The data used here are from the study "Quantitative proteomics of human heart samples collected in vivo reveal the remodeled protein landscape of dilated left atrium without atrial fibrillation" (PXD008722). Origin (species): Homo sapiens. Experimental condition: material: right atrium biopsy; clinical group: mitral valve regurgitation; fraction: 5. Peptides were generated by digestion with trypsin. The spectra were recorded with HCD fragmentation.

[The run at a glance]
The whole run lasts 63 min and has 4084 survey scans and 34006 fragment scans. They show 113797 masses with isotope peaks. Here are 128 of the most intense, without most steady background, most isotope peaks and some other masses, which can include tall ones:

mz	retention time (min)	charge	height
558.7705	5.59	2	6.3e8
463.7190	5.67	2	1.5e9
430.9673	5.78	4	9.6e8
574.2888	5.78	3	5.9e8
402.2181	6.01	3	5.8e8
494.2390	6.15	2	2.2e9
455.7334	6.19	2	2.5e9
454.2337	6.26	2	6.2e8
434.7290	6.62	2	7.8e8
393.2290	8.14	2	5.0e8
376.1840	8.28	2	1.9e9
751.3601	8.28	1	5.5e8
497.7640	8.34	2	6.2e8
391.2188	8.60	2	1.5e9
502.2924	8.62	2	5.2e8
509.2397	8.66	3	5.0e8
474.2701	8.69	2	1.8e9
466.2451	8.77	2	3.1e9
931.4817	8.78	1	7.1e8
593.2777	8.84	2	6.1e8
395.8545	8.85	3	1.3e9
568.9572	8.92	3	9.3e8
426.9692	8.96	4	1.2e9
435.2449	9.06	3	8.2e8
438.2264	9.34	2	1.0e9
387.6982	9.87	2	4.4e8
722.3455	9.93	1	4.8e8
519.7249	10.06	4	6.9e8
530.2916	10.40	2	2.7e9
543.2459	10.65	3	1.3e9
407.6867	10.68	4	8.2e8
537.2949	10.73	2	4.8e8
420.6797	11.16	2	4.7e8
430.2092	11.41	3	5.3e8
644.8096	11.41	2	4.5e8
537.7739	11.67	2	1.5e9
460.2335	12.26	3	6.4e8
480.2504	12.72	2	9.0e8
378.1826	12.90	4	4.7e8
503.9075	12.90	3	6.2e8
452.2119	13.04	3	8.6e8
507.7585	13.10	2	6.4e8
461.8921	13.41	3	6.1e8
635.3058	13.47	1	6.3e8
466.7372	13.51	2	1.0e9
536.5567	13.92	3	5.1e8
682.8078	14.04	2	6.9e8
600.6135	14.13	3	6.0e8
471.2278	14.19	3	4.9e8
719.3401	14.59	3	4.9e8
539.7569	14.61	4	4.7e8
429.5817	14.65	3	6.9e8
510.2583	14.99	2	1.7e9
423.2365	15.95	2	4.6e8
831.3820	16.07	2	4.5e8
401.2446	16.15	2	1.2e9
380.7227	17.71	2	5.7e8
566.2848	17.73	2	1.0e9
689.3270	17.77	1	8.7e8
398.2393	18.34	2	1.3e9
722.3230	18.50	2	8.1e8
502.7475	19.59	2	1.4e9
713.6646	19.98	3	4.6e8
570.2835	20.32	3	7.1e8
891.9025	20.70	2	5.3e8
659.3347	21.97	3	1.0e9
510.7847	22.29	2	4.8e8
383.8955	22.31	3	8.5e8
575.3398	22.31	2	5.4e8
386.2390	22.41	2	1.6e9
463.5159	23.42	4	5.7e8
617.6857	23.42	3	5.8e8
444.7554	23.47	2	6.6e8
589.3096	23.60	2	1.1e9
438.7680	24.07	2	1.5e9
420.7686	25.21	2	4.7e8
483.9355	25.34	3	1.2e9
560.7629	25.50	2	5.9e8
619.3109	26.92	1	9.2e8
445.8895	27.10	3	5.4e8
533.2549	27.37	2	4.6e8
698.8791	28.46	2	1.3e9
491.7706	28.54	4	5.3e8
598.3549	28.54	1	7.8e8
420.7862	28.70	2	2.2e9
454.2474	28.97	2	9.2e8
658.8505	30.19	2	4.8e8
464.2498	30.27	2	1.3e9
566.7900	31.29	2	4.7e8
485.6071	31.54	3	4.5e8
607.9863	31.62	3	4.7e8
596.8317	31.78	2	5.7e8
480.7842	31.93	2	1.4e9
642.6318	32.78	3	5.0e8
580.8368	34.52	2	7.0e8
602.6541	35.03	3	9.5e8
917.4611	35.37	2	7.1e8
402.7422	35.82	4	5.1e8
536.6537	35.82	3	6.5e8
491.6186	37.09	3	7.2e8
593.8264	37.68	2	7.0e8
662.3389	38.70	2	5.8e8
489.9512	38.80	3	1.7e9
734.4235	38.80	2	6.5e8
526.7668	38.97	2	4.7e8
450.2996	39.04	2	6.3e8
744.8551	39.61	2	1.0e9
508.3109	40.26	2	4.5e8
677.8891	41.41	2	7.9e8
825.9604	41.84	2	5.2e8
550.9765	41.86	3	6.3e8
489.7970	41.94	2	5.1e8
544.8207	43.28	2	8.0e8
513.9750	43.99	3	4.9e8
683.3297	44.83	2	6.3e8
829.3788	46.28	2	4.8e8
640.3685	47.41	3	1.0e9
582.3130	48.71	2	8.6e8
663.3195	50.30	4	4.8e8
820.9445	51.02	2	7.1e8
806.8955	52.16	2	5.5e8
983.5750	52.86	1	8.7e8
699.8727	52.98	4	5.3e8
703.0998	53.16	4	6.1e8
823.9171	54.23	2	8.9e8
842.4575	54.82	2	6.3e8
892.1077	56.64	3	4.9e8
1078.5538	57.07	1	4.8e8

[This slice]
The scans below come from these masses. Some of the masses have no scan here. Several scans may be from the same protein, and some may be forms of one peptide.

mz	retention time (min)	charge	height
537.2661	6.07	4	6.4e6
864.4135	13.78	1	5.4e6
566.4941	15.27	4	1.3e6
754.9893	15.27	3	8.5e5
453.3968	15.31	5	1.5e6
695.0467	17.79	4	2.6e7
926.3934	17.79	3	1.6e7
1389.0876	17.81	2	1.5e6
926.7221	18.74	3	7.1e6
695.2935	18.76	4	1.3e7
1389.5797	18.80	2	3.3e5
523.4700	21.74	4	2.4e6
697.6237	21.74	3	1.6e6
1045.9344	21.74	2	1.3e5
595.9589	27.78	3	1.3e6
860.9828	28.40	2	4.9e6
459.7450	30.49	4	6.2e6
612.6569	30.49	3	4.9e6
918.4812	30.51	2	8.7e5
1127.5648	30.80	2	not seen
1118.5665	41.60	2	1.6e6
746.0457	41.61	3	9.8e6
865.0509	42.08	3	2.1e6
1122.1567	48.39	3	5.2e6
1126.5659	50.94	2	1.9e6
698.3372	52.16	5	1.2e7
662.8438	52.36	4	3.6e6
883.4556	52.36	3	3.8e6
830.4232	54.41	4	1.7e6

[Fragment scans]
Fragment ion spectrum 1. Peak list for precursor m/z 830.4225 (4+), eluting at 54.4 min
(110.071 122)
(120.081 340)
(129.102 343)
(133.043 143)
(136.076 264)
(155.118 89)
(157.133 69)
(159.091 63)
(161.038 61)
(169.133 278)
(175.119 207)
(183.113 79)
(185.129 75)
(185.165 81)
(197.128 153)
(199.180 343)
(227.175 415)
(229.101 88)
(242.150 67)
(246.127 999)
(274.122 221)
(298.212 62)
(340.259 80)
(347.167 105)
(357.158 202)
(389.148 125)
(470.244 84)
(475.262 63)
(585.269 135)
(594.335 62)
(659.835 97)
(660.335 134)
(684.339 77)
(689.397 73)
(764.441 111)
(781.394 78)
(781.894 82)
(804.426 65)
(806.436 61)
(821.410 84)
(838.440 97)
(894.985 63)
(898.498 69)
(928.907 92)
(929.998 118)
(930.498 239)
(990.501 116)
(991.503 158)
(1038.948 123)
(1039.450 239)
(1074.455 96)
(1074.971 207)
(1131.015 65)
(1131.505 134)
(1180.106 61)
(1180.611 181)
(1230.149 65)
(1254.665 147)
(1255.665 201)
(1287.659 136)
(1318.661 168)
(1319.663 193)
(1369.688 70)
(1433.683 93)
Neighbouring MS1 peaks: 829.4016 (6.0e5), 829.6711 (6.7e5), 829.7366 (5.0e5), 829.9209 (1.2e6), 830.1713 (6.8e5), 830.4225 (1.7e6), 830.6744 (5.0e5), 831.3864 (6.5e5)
Explained peaks: 175.119 y1, 594.335 y4, 764.441 y6, 1318.661 y10, 659.835 y10++, 1433.683 y11, 781.394 y12++, 929.998 y15++, 1180.106 y20++, 274.122 b2, 470.244 b4, 1254.665 y10-CH4SO, 1369.688 y11-CH4SO, 990.501 b18-H2O++, 133.043 a1, 246.127 a2, 298.212 internal-IAL, 357.158 internal-PVC[+57.0215], 389.148 internal-C[+57.0215]ID, 585.269 internal-PVC[+57.0215]ID, 684.339 internal-PVC[+57.0215]IDV, 120.081 imm F, 136.076 imm Y, 660.335 y10++ iso1, 781.894 y12++ iso1, 930.498 y15++ iso1, 1180.611 y20++ iso1, 1255.665 y10-CH4SO iso1, 1319.663 y10 iso1
Interpretation: C[+57.0215]LPVC[+57.0215]IDVGTDNIALLKDPFYM[+15.9949]GLYQKR selected as M+3 - 85%

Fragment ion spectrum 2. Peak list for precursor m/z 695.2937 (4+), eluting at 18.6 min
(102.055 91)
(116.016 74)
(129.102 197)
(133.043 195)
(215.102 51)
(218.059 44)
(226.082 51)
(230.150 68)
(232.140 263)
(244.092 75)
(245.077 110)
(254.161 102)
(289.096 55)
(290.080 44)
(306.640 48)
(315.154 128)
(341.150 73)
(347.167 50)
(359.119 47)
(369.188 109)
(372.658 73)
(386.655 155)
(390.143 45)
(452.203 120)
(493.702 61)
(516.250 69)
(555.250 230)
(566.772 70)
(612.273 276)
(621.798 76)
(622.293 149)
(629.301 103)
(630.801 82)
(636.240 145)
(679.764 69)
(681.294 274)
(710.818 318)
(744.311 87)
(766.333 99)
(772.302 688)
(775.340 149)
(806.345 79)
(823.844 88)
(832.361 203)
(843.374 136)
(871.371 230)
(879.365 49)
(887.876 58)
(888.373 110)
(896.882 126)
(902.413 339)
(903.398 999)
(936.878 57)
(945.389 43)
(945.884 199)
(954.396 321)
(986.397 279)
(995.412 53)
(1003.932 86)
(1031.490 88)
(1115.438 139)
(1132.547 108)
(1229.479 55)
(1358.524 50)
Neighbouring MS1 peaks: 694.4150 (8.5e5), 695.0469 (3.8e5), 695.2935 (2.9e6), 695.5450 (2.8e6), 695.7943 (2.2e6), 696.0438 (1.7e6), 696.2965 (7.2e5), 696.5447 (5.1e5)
Explained peaks: 232.140 y2, 347.167 y3, 636.240 y5, 806.345 y7, 903.398 y8, 452.203 y8++, 1031.490 y9, 516.250 y9++, 1132.547 y10, 566.772 y10++, 630.801 y11++, 710.818 y12++, 775.340 y13++, 832.361 y14++, 896.882 y15++, 954.396 y16++, 1003.932 y17++, 254.161 b2, 369.188 b3, 555.250 b5, 612.273 b6, 306.640 b6++, 772.302 b7, 386.655 b7++, 871.371 b8, 986.397 b9, 493.702 b9++, 1115.438 b10, 1229.479 b11, 1358.524 b12, 679.764 b12++, 621.798 y11-H2O++, 622.293 y11-NH3++, 766.333 y13-H2O++, 823.844 y14-NH3++, 887.876 y15-H2O++, 888.373 y15-NH3++, 945.389 y16-H2O++, 945.884 y16-NH3++, 995.412 y17-NH3++, 744.311 a7, 843.374 a8, 215.102 internal-VD, 218.059 internal-GC[+57.0215], 226.082 internal-EN-H2O, 230.150 internal-TK, 244.092 internal-EN, 245.077 internal-DE, 289.096 internal-C[+57.0215]Q, 290.080 internal-EC[+57.0215], 359.119 internal-DEN, 390.143 internal-C[+57.0215]QT, 102.055 imm E, 133.043 imm C(cam)
Interpretation: RPDGEGC[+57.0215]VDENEC[+57.0215]QTKPGIC[+57.0215]EN[+0.9840]GR - 99%

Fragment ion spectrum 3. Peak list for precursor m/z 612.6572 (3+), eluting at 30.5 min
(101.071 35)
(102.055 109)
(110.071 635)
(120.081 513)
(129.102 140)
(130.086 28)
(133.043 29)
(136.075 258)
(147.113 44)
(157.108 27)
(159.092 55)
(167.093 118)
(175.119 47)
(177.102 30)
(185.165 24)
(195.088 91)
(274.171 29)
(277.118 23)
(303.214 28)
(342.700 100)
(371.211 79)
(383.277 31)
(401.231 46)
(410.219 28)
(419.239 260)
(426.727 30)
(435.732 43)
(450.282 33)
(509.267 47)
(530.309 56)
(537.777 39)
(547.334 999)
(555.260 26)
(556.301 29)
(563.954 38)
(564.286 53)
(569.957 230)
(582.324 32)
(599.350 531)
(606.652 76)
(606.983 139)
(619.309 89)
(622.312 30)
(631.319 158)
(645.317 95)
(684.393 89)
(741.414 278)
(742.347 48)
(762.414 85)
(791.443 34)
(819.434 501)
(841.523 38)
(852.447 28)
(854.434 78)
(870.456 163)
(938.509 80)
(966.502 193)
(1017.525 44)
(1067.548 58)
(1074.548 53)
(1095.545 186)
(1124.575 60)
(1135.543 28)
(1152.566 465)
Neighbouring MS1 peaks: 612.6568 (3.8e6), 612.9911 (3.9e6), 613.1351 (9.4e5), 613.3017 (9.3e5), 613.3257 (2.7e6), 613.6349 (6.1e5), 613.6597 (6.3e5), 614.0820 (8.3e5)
Explained peaks: 147.113 y1, 303.214 y2, 450.282 y3, 547.334 y4, 274.171 y4++, 684.393 y5, 342.700 y5++, 741.414 y6, 371.211 y6++, 870.456 y7, 435.732 y7++, 1017.525 y8, 509.267 y8++, 1074.548 y9, 537.777 y9++, 619.309 y10++, 383.277 b3, 599.350 b5, 762.414 b6, 819.434 b7, 410.219 b7++, 966.502 b8, 1095.545 b9, 1152.566 b10, 645.317 b11++, 129.102 y1-H2O, 130.086 y1-NH3, 530.309 y4-NH3, 852.447 y7-H2O, 426.727 y7-H2O++, 582.324 b5-NH3, 1135.543 b10-NH3, 791.443 a7, 938.509 a8, 1067.548 a9, 1124.575 a10, 606.652 p-H2O+++, 606.983 p-NH3+++, 167.093 internal-GH-CO, 195.088 internal-GH, 277.118 internal-FE, 401.231 internal-PFR, 102.055 imm E, 110.071 imm H, 120.081 imm F, 136.075 imm Y
Interpretation: RILTDYGFEGHPFRK - 99%

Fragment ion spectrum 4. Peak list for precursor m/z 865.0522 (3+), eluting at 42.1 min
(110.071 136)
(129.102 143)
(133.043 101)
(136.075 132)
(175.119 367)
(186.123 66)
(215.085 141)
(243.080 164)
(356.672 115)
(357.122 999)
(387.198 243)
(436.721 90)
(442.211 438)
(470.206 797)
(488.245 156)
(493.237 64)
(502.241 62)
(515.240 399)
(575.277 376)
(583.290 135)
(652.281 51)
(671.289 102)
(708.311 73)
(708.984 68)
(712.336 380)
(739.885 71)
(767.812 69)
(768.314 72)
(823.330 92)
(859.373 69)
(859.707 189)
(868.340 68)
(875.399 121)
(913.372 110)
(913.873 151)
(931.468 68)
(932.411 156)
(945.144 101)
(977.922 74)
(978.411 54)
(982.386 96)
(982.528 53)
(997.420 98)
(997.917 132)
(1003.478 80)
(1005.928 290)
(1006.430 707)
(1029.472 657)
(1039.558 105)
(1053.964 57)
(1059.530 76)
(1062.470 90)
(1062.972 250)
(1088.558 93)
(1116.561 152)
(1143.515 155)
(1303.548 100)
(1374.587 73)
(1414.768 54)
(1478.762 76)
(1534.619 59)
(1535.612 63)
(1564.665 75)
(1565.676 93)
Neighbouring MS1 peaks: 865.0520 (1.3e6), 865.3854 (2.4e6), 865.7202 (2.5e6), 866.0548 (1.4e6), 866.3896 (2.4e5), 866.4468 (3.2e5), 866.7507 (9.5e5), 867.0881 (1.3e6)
Explained peaks: 175.119 y1, 387.198 y3, 488.245 y4, 575.277 y5, 712.336 y6, 356.672 y6++, 875.399 y7, 932.411 y8, 1029.472 y9, 515.240 y9++, 1143.515 y10, 1303.548 y11, 652.281 y11++, 1374.587 y12, 1534.619 y13, 767.812 y13++, 913.372 y15++, 1005.928 y17++, 1062.470 y18++, 243.080 b2, 357.122 b3, 470.206 b4, 583.290 b5, 931.468 b8, 1059.530 b9, 1564.665 b13, 823.330 y14-NH3++, 997.420 y17-NH3++, 1053.964 y18-NH3++, 215.085 a2, 442.211 a4, 859.373 p-NH3+++, 186.123 internal-GK, 110.071 imm H, 133.043 imm C(cam), 136.075 imm Y, 768.314 y13++ iso1, 859.707 p-NH3+++ iso1, 913.873 y15++ iso1, 997.917 y17-NH3++ iso1, 1535.612 y13 iso1, 1565.676 b13 iso1
Interpretation: C[+39.9949]VNLIGKYQC[+57.0215]AC[+57.0215]NPGYHSTPDR - 75%

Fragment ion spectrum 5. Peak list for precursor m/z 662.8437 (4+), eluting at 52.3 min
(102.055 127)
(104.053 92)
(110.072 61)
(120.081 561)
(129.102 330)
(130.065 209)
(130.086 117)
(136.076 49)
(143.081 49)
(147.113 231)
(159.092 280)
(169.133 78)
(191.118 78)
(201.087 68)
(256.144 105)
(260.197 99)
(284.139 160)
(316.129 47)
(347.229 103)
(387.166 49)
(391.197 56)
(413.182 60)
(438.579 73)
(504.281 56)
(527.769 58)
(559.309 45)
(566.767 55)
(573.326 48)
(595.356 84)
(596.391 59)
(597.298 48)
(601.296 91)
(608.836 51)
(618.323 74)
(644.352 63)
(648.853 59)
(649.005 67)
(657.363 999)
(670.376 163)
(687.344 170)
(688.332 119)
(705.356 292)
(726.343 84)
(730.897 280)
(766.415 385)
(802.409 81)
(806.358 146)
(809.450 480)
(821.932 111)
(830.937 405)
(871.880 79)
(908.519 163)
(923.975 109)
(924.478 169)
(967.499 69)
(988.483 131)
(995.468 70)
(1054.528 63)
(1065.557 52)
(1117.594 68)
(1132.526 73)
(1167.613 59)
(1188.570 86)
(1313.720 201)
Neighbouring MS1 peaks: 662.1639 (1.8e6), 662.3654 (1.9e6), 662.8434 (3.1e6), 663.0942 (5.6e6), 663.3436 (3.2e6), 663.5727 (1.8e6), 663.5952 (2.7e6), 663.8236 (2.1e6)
Explained peaks: 147.113 y1, 260.197 y2, 347.229 y3, 573.326 y5, 670.376 y6, 1117.594 y9, 559.309 y9++, 608.836 y10++, 1313.720 y11, 657.363 y11++, 438.579 y11+++, 730.897 y12++, 766.415 y13++, 830.937 y14++, 923.975 y15++, 391.197 b3, 504.281 b4, 618.323 b5, 705.356 b6, 802.409 b7, 988.483 b8, 1188.570 b10, 129.102 y1-H2O, 130.086 y1-NH3, 648.853 y11-NH3++, 821.932 y14-H2O++, 601.296 b5-NH3, 687.344 b6-H2O, 688.332 b6-NH3, 201.087 internal-EA, 256.144 internal-PW-CO, 284.139 internal-PW, 316.129 internal-WE, 387.166 internal-WEA, 413.182 internal-PWE, 644.352 internal-PVYRQ, 102.055 imm E, 120.081 imm F, 136.076 imm Y, 159.092 imm W, 924.478 y15++ iso1
Interpretation: KFDLNSPWEAFPVYRQPPESLK - 99%
Further peaks fit a co-eluting peptide: LVRPEVDVMC[+57.0215]TAFHDNEETFLK (4+), giving 595.356 b5, 809.450 b7, 908.519 b8, 995.468 y8, 1132.526 y9

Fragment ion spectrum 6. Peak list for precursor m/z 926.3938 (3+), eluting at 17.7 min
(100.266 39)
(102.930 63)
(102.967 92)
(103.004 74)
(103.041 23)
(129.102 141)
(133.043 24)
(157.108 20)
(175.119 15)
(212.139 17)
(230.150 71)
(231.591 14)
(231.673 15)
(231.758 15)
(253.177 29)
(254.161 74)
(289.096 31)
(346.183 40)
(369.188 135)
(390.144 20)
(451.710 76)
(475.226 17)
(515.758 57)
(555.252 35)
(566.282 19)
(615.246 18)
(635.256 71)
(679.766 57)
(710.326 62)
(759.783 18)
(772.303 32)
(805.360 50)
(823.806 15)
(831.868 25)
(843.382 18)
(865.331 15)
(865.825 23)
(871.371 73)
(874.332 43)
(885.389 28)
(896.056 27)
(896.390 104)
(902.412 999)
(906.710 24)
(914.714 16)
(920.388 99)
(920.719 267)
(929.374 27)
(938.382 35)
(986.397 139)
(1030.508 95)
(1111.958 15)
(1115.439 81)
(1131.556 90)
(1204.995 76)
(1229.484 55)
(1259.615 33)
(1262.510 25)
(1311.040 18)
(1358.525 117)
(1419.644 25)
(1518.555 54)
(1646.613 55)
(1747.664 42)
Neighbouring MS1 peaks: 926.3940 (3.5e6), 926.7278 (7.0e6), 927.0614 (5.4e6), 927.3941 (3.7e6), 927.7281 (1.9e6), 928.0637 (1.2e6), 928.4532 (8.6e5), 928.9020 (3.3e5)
Against scan 2, the neutral mass is about 0.99 Da lighter. Shared peaks include that scan's b5, b7, b8, b9, b10, b11, b12 and b12++. Moved by the same mass, divided by the ion's charge: scan 2's y3 to 346.183, y5 to 635.256, y7 to 805.360, y8 to 902.412, y8++ to 451.710.
Explained peaks: 175.119 y1, 346.183 y3, 475.226 y4, 635.256 y5, 805.360 y7, 902.412 y8, 451.710 y8++, 1030.508 y9, 515.758 y9++, 1131.556 y10, 566.282 y10++, 1259.615 y11, 1419.644 y12, 710.326 y12++, 831.868 y14++, 896.390 y15++, 1111.958 y19++, 1204.995 y21++, 1262.510 y22++, 1311.040 y23++, 254.161 b2, 369.188 b3, 555.252 b5, 772.303 b7, 871.371 b8, 986.397 b9, 1115.439 b10, 1229.484 b11, 615.246 b11++, 1358.525 b12, 679.766 b12++, 1518.555 b13, 759.783 b13++, 1646.613 b14, 823.806 b14++, 1747.664 b15, 874.332 b15++, 938.382 b16++, 157.108 y1-H2O, 885.389 y8-NH3, 865.331 b15-H2O++, 865.825 b15-NH3++, 929.374 b16-H2O++, 843.382 a8, 920.388 p-H2O+++, 920.719 p-NH3+++, 212.139 internal-TK-H2O, 230.150 internal-TK, 289.096 internal-C[+57.0215]Q, 390.144 internal-C[+57.0215]QT, 133.043 imm C(cam)
Interpretation: RPDGEGC[+57.0215]VDENEC[+57.0215]QTKPGIC[+57.0215]ENGR - 99%

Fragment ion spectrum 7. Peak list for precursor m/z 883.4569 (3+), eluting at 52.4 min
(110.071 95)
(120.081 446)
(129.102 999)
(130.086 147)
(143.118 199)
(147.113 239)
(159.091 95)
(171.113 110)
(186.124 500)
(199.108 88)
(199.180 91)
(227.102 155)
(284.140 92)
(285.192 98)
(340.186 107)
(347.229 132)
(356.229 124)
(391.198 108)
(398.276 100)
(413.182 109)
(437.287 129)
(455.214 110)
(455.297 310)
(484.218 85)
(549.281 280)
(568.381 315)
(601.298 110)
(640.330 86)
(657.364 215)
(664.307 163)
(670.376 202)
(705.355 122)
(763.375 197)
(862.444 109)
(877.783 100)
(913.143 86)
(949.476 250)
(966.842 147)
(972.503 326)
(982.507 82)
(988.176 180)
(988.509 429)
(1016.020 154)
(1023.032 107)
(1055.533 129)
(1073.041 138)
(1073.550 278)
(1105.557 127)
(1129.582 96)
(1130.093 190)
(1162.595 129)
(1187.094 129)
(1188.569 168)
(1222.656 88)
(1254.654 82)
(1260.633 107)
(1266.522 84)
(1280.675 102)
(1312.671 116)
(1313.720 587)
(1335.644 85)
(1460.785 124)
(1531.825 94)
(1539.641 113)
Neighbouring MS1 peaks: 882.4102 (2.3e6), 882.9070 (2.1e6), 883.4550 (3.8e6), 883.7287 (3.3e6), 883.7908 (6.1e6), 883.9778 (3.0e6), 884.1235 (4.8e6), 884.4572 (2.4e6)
Same neutral mass as scan 5, in a different charge state and at about the same time. Recurring here: scan 5's b3, b6, b10, y1, y3, y6, y11 and y11++.
Explained peaks: 147.113 y1, 347.229 y3, 670.376 y6, 1313.720 y11, 657.364 y11++, 1460.785 y12, 1531.825 y13, 972.503 y16++, 1016.020 y17++, 1073.041 y18++, 1129.582 y19++, 1187.094 y20++, 1260.633 y21++, 391.198 b3, 705.355 b6, 1188.569 b10, 1335.644 b11, 129.102 y1-H2O, 130.086 y1-NH3, 601.298 b5-NH3, 877.783 p-NH3+++, 413.182 internal-PWE, 484.218 internal-PWEA, 120.081 imm F, 159.091 imm W, 1073.550 y18++ iso1, 1130.093 y19++ iso1
Interpretation: KFDLNSPWEAFPVYRQPPESLK - 99%

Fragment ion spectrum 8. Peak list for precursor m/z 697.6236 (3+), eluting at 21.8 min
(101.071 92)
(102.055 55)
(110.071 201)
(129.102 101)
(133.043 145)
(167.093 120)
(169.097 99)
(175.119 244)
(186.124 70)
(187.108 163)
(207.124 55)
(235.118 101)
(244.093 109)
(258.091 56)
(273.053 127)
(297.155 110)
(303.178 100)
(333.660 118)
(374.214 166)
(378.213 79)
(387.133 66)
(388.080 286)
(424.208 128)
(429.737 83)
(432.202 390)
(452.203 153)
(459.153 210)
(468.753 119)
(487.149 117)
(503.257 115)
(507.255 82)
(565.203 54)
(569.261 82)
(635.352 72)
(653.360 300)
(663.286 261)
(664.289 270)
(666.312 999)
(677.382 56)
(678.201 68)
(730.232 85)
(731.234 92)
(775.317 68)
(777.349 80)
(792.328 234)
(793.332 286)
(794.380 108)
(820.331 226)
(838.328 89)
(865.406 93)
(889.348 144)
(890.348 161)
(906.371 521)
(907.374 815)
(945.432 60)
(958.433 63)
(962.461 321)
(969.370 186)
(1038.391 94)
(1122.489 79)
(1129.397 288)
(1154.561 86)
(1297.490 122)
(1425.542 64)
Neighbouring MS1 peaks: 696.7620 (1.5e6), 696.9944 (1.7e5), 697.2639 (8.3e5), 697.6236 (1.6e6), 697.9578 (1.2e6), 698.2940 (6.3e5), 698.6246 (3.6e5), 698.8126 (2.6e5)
Explained peaks: 175.119 y1, 432.202 y3, 569.261 y4, 666.312 y5, 333.660 y5++, 865.406 y7, 962.461 y8, 1122.489 y9, 820.331 y13++, 452.203 b4, 838.328 b7, 969.370 b8, 1129.397 b9, 565.203 b9++, 1297.490 b11, 1425.542 b12, 777.349 y6-NH3, 945.432 y8-NH3, 424.208 a4, 297.155 internal-PAQ, 387.133 internal-PC[+57.0215]E, 678.201 internal-PC[+57.0215]EMC[+57.0215], 101.071 imm Q, 102.055 imm E, 110.071 imm H, 133.043 imm C(cam)
Interpretation: AWGHPC[+57.0215]EMC[+57.0215]PAQPHPC[+57.0215]R - 99%

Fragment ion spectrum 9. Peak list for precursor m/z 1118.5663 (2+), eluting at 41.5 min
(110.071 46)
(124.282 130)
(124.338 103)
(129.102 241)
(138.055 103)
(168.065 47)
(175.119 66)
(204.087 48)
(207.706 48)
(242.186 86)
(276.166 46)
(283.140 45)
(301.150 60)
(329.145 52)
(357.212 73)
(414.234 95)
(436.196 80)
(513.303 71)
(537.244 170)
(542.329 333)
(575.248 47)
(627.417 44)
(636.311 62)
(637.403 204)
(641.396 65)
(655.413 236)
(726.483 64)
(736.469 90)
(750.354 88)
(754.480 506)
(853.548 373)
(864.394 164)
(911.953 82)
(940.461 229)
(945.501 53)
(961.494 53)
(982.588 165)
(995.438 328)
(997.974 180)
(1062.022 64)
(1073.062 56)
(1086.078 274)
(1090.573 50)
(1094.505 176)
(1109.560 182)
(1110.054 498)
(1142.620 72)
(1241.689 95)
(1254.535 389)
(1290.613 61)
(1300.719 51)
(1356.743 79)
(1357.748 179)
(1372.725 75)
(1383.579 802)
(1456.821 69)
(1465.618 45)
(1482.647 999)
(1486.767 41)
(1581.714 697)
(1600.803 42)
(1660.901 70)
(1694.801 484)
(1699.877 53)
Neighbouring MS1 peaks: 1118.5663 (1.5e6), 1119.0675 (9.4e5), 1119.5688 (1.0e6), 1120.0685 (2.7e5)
Explained peaks: 175.119 y1, 276.166 y2, 436.196 y3, 537.244 y4, 636.311 y5, 750.354 y6, 864.394 y7, 995.438 y8, 1094.505 y9, 1254.535 y10, 1383.579 y11, 1482.647 y12, 1581.714 y13, 1694.801 y14, 911.953 y15++, 940.461 y16++, 997.974 y17++, 1062.022 y18++, 242.186 b2, 357.212 b3, 414.234 b4, 542.329 b5, 655.413 b6, 754.480 b7, 853.548 b8, 982.588 b9, 1142.620 b10, 1241.689 b11, 1372.725 b12, 1486.767 b13, 1600.803 b14, 1699.877 b15, 1465.618 y12-NH3, 637.403 b6-H2O, 736.469 b7-H2O, 627.417 a6, 726.483 a7, 1109.560 p-H2O++, 1110.054 p-NH3++, 301.150 internal-KDG
Interpretation: LKDGKLVVEC[+57.0215]VMNNVTC[+57.0215]TR - 99%

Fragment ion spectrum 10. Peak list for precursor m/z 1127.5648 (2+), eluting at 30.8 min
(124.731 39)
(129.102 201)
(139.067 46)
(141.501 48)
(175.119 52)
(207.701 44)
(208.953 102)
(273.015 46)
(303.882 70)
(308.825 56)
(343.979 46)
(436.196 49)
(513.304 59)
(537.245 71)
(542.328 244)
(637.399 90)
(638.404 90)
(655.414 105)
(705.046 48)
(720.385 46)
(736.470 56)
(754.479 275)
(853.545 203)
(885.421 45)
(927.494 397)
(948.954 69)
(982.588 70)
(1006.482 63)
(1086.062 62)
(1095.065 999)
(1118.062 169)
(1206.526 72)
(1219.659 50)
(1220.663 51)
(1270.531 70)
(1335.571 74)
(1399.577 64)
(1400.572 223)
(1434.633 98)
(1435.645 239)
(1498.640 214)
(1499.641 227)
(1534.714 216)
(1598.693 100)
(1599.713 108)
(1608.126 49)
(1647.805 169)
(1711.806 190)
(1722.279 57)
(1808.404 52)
Explained peaks: 175.119 y1, 436.196 y3, 537.245 y4, 1270.531 y10, 1399.577 y11, 1498.640 y12, 542.328 b5, 655.414 b6, 754.479 b7, 853.545 b8, 982.588 b9, 1206.526 y10-CH4SO, 1335.571 y11-CH4SO, 637.399 b6-H2O, 736.470 b7-H2O, 638.404 b6-H2O iso1, 1400.572 y11 iso1, 1499.641 y12 iso1
Interpretation: LKDGKLVVEC[+57.0215]VM[+15.9949]NNVTC[+57.0215]TR selected as M+2 - 85%

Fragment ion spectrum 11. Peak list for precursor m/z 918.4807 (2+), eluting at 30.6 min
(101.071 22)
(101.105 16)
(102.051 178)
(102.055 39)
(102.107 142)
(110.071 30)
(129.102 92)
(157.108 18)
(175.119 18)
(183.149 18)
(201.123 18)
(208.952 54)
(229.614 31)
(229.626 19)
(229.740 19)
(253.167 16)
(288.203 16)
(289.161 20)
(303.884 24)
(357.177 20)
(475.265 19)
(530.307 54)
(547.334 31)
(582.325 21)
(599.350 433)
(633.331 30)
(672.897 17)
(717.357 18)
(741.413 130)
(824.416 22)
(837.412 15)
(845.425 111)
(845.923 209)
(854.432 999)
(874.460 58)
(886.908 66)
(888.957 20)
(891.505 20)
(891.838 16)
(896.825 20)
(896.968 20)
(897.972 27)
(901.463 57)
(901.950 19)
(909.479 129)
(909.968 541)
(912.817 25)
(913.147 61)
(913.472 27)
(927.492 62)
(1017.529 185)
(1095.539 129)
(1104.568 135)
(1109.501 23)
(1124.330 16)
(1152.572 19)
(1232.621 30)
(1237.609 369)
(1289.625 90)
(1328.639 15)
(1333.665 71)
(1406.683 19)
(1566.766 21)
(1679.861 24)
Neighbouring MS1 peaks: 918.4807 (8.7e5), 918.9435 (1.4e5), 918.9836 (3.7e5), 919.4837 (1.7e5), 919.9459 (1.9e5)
The same neutral mass as scan 3, in a different charge state and at about the same time. Shared peaks include that scan's b5, b9, b10, y4, y6 and y8.
Explained peaks: 547.334 y4, 741.413 y6, 1017.529 y8, 1237.609 y10, 1566.766 y13, 1679.861 y14, 599.350 b5, 1095.539 b9, 1152.572 b10, 1289.625 b11, 845.425 b14++, 129.102 y1-H2O, 530.307 y4-NH3, 253.167 b2-NH3, 582.325 b5-NH3, 909.479 p-H2O++, 909.968 p-NH3++, 102.055 imm E, 110.071 imm H, 845.923 b14++ iso1
Interpretation: RILTDYGFEGHPFRK - 99%

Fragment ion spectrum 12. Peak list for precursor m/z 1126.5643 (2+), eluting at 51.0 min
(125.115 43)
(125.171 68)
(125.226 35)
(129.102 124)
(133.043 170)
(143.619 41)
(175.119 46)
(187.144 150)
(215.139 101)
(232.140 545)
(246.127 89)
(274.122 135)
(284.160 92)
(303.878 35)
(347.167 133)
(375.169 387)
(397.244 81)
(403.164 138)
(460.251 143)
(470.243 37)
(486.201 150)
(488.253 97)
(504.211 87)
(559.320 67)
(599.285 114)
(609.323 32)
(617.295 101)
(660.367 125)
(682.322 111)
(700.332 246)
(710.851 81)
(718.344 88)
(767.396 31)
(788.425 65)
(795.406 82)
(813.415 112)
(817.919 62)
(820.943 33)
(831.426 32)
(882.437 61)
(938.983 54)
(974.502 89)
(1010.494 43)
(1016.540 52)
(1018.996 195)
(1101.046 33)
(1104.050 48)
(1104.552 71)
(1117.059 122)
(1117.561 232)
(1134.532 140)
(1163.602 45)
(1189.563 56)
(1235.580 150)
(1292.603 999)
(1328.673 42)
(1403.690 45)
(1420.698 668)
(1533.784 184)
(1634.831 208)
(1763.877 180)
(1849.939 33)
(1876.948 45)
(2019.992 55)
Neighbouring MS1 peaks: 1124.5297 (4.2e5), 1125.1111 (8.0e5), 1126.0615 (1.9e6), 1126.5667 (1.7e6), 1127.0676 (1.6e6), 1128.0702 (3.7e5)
Explained peaks: 175.119 y1, 232.140 y2, 347.167 y3, 460.251 y4, 559.320 y5, 660.367 y6, 788.425 y7, 974.502 y8, 1134.532 y9, 1235.580 y10, 1292.603 y11, 1420.698 y12, 710.851 y12++, 1533.784 y13, 767.396 y13++, 1634.831 y14, 817.919 y14++, 1763.877 y15, 882.437 y15++, 1876.948 y16, 938.983 y16++, 1018.996 y17++, 215.139 b2, 375.169 b3, 488.253 b4, 617.295 b5, 718.344 b6, 831.426 b7, 1016.540 b9, 2019.992 b17, 1010.494 b17++, 470.243 b4-H2O, 599.285 b5-H2O, 700.332 b6-H2O, 813.415 b7-H2O, 187.144 a2, 1117.059 p-H2O++, 246.127 internal-IC[+57.0215]-CO, 274.122 internal-IC[+57.0215], 403.164 internal-C[+57.0215]IE, 504.211 internal-C[+57.0215]IET, 133.043 imm C(cam), 1117.561 p-H2O++ iso1
Interpretation: TIC[+57.0215]IETIKGTC[+57.0215]WQTVIDGR selected as M+1 - 99%

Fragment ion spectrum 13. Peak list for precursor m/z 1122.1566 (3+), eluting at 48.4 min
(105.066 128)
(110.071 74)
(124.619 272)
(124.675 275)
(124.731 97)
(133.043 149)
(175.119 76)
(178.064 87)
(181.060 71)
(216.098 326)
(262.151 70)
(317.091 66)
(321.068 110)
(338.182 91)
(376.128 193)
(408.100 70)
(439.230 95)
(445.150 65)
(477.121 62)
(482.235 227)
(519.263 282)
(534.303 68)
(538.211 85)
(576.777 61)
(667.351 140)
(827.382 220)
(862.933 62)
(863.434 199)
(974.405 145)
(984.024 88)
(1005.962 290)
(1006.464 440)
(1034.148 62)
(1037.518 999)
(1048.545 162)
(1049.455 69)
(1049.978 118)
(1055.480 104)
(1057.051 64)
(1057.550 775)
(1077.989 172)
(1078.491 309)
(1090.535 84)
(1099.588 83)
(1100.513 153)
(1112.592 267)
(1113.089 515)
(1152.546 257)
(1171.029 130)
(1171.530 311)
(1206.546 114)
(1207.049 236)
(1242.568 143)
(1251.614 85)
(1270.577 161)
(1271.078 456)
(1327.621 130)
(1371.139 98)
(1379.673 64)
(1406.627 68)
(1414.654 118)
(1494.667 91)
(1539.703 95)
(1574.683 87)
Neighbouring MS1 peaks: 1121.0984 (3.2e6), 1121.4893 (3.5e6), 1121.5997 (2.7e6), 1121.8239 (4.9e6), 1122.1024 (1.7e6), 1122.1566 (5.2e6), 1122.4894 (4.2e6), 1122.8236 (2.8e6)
Explained peaks: 175.119 y1, 262.151 y2, 482.235 y4, 667.351 y6, 827.382 y7, 1037.518 y9, 519.263 y9++, 1152.546 y10, 576.777 y10++, 1251.614 y11, 1379.673 y12, 1539.703 y13, 1005.962 y17++, 1077.989 y19++, 1171.029 y20++, 1206.546 y21++, 1270.577 y23++, 216.098 b2, 376.128 b3, 408.100 internal-C[+57.0215]C[+57.0215]S, 133.043 imm C(cam), 1006.464 y17++ iso1, 1078.491 y19++ iso1, 1171.530 y20++ iso1, 1207.049 y21++ iso1, 1271.078 y23++ iso1
Interpretation: SQC[+57.0215]C[+57.0215]SSLGAAWGSPC[+57.0215]TLC[+57.0215]QVDPIC[+57.0215]GKGYSR selected as M+2 - 99%

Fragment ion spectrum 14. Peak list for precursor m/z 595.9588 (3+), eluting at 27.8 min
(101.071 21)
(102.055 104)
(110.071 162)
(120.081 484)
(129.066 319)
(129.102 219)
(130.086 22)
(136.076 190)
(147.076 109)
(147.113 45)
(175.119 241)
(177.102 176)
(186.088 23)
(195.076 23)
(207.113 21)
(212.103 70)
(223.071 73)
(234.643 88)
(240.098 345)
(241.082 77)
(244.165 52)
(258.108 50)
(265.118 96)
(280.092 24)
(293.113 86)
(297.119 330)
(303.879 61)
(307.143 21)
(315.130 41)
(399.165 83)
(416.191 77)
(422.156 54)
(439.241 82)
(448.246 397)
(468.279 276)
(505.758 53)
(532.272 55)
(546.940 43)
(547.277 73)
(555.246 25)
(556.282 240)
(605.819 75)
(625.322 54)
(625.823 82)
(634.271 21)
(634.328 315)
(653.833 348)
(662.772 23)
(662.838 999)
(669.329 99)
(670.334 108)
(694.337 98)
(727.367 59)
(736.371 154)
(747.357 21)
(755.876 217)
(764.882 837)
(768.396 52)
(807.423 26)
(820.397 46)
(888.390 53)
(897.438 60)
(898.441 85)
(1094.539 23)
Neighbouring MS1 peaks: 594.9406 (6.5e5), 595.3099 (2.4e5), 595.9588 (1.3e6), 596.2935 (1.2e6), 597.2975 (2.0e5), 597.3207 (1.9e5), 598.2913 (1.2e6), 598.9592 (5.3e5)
Explained peaks: 175.119 y1, 468.279 y3, 234.643 y3++, 448.246 y8++, 505.758 y9++, 556.282 y10++, 605.819 y11++, 634.328 y12++, 662.838 y13++, 736.371 y14++, 764.882 y15++, 258.108 b2, 315.130 b3, 694.337 y6-NH3, 807.423 y7-NH3, 439.241 y8-H2O++, 1094.539 y10-NH3, 547.277 y10-H2O++, 625.322 y12-H2O++, 653.833 y13-H2O++, 727.367 y14-H2O++, 755.876 y15-H2O++, 820.397 y16-NH3++, 240.098 b2-H2O, 241.082 b2-NH3, 297.119 b3-H2O, 102.055 a1, 129.066 internal-GA, 186.088 internal-QG, 101.071 imm Q, 110.071 imm H, 120.081 imm F, 625.823 y12-H2O++ iso1
Interpretation: EQGFGGVTDAIGADHRR - 99%

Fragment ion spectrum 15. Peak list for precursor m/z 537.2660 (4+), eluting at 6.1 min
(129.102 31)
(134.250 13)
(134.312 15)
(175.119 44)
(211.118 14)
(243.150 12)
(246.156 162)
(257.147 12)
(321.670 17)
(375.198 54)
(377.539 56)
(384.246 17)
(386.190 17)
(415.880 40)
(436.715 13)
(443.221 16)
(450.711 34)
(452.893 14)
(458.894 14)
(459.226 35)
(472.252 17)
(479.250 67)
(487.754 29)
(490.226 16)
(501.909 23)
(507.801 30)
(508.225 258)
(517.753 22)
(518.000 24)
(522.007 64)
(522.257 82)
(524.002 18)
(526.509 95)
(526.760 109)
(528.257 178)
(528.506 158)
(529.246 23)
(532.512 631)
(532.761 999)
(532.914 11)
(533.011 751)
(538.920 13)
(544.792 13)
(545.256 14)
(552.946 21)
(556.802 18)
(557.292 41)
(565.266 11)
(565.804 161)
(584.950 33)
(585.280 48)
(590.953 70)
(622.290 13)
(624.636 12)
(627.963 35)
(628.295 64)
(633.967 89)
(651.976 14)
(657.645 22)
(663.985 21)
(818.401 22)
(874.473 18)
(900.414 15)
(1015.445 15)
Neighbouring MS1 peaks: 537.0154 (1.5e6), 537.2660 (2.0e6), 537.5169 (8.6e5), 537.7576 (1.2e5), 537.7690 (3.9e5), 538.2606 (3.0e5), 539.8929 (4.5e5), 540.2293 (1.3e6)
Explained peaks: no assignments
Interpretation: unknown

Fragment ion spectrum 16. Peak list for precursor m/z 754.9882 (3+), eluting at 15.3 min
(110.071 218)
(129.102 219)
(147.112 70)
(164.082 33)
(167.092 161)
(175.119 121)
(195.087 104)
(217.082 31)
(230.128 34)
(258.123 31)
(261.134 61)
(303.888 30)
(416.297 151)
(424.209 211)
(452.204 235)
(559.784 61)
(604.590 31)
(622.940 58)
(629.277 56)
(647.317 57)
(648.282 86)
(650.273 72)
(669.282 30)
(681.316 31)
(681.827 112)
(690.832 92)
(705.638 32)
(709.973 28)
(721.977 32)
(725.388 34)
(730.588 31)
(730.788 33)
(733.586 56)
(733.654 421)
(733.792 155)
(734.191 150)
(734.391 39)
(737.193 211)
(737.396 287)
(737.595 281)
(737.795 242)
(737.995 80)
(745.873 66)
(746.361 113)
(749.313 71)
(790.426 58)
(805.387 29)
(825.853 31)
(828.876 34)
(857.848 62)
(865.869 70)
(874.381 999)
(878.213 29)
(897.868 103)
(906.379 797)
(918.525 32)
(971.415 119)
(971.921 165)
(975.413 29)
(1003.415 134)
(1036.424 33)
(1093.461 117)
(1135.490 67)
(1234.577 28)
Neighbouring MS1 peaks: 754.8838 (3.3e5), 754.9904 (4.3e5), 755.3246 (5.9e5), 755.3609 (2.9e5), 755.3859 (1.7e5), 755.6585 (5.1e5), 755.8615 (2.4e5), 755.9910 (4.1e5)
Against scan 8, the neutral mass is about 172.09 Da heavier. Recurring here: that scan's b4 and y1. Shifted by that mass, divided by the ion's charge: that scan's y13++ to 906.379 (y14++ here).
Explained peaks: 175.119 y1, 559.784 y9++, 857.848 y13++, 906.379 y14++, 650.273 y15+++, 1003.415 y16++, 669.282 y16+++, 258.123 b2, 452.204 b4, 805.387 y6-NH3, 825.853 y13-CH4SO++, 874.381 y14-CH4SO++, 897.868 y14-NH3++, 971.415 y16-CH4SO++, 230.128 a2, 424.209 a4, 733.654 p-CH4SO+++, 749.313 p-NH3+++, 110.071 imm H, 971.921 y16-CH4SO++ iso1
Interpretation: AWGHPC[+57.0215]EM[+15.9949]C[+57.0215]PAQPHPC[+57.0215]RR - 90%

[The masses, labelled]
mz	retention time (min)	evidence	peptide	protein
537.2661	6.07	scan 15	unassigned	-
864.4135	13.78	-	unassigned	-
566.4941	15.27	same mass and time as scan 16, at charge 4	AWGHPC[+57.0215]EM[+15.9949]C[+57.0215]PAQPHPC[+57.0215]RR	FBN1
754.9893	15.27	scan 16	AWGHPC[+57.0215]EM[+15.9949]C[+57.0215]PAQPHPC[+57.0215]RR	FBN1
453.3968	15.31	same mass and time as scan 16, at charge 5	AWGHPC[+57.0215]EM[+15.9949]C[+57.0215]PAQPHPC[+57.0215]RR	FBN1
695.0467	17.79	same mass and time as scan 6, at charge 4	RPDGEGC[+57.0215]VDENEC[+57.0215]QTKPGIC[+57.0215]ENGR	FBN1
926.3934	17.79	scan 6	RPDGEGC[+57.0215]VDENEC[+57.0215]QTKPGIC[+57.0215]ENGR	FBN1
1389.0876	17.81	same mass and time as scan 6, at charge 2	RPDGEGC[+57.0215]VDENEC[+57.0215]QTKPGIC[+57.0215]ENGR	FBN1
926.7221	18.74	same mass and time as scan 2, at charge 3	RPDGEGC[+57.0215]VDENEC[+57.0215]QTKPGIC[+57.0215]EN[+0.9840]GR	FBN1
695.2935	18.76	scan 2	RPDGEGC[+57.0215]VDENEC[+57.0215]QTKPGIC[+57.0215]EN[+0.9840]GR	FBN1
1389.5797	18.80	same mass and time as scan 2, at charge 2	RPDGEGC[+57.0215]VDENEC[+57.0215]QTKPGIC[+57.0215]EN[+0.9840]GR	FBN1
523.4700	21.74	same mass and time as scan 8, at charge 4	AWGHPC[+57.0215]EMC[+57.0215]PAQPHPC[+57.0215]R	FBN1
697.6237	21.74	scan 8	AWGHPC[+57.0215]EMC[+57.0215]PAQPHPC[+57.0215]R	FBN1
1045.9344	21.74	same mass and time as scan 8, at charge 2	AWGHPC[+57.0215]EMC[+57.0215]PAQPHPC[+57.0215]R	FBN1
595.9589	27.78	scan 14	EQGFGGVTDAIGADHRR	DHODH
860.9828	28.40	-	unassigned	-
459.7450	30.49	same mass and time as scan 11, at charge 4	RILTDYGFEGHPFRK	NDUFS3
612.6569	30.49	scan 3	RILTDYGFEGHPFRK	NDUFS3
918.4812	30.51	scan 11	RILTDYGFEGHPFRK	NDUFS3
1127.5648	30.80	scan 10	LKDGKLVVEC[+57.0215]VM[+15.9949]NNVTC[+57.0215]TR selected as M+2	FABP5
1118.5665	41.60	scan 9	LKDGKLVVEC[+57.0215]VMNNVTC[+57.0215]TR	FABP5
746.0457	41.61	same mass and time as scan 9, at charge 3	LKDGKLVVEC[+57.0215]VMNNVTC[+57.0215]TR	FABP5
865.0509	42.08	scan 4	C[+39.9949]VNLIGKYQC[+57.0215]AC[+57.0215]NPGYHSTPDR (uncertain)	FBN1, if the peptide is right
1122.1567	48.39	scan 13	SQC[+57.0215]C[+57.0215]SSLGAAWGSPC[+57.0215]TLC[+57.0215]QVDPIC[+57.0215]GKGYSR selected as M+2	FBN1
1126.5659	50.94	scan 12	TIC[+57.0215]IETIKGTC[+57.0215]WQTVIDGR selected as M+1	FBN1
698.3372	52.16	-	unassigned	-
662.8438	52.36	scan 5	KFDLNSPWEAFPVYRQPPESLK	NDUFS3
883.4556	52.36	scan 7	KFDLNSPWEAFPVYRQPPESLK	NDUFS3
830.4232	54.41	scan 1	C[+57.0215]LPVC[+57.0215]IDVGTDNIALLKDPFYM[+15.9949]GLYQKR selected as M+3	ME2

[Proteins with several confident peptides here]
- Scans 2, 6, 8, 12, 13 and 16: 5 peptides of Fibrillin-1 (FBN1, P35555). These scans cover residues 216-233, 843-861, 873-902 and 2283-2306 of its 2871 residues. Scan 4 may belong here too.
- Scans 3, 5, 7 and 11: 2 peptides of NADH dehydrogenase [ubiquinone] iron-sulfur protein 3, mitochondrial (NDUFS3, O75489). These scans cover residues 186-200 and 232-253 of its 264 residues.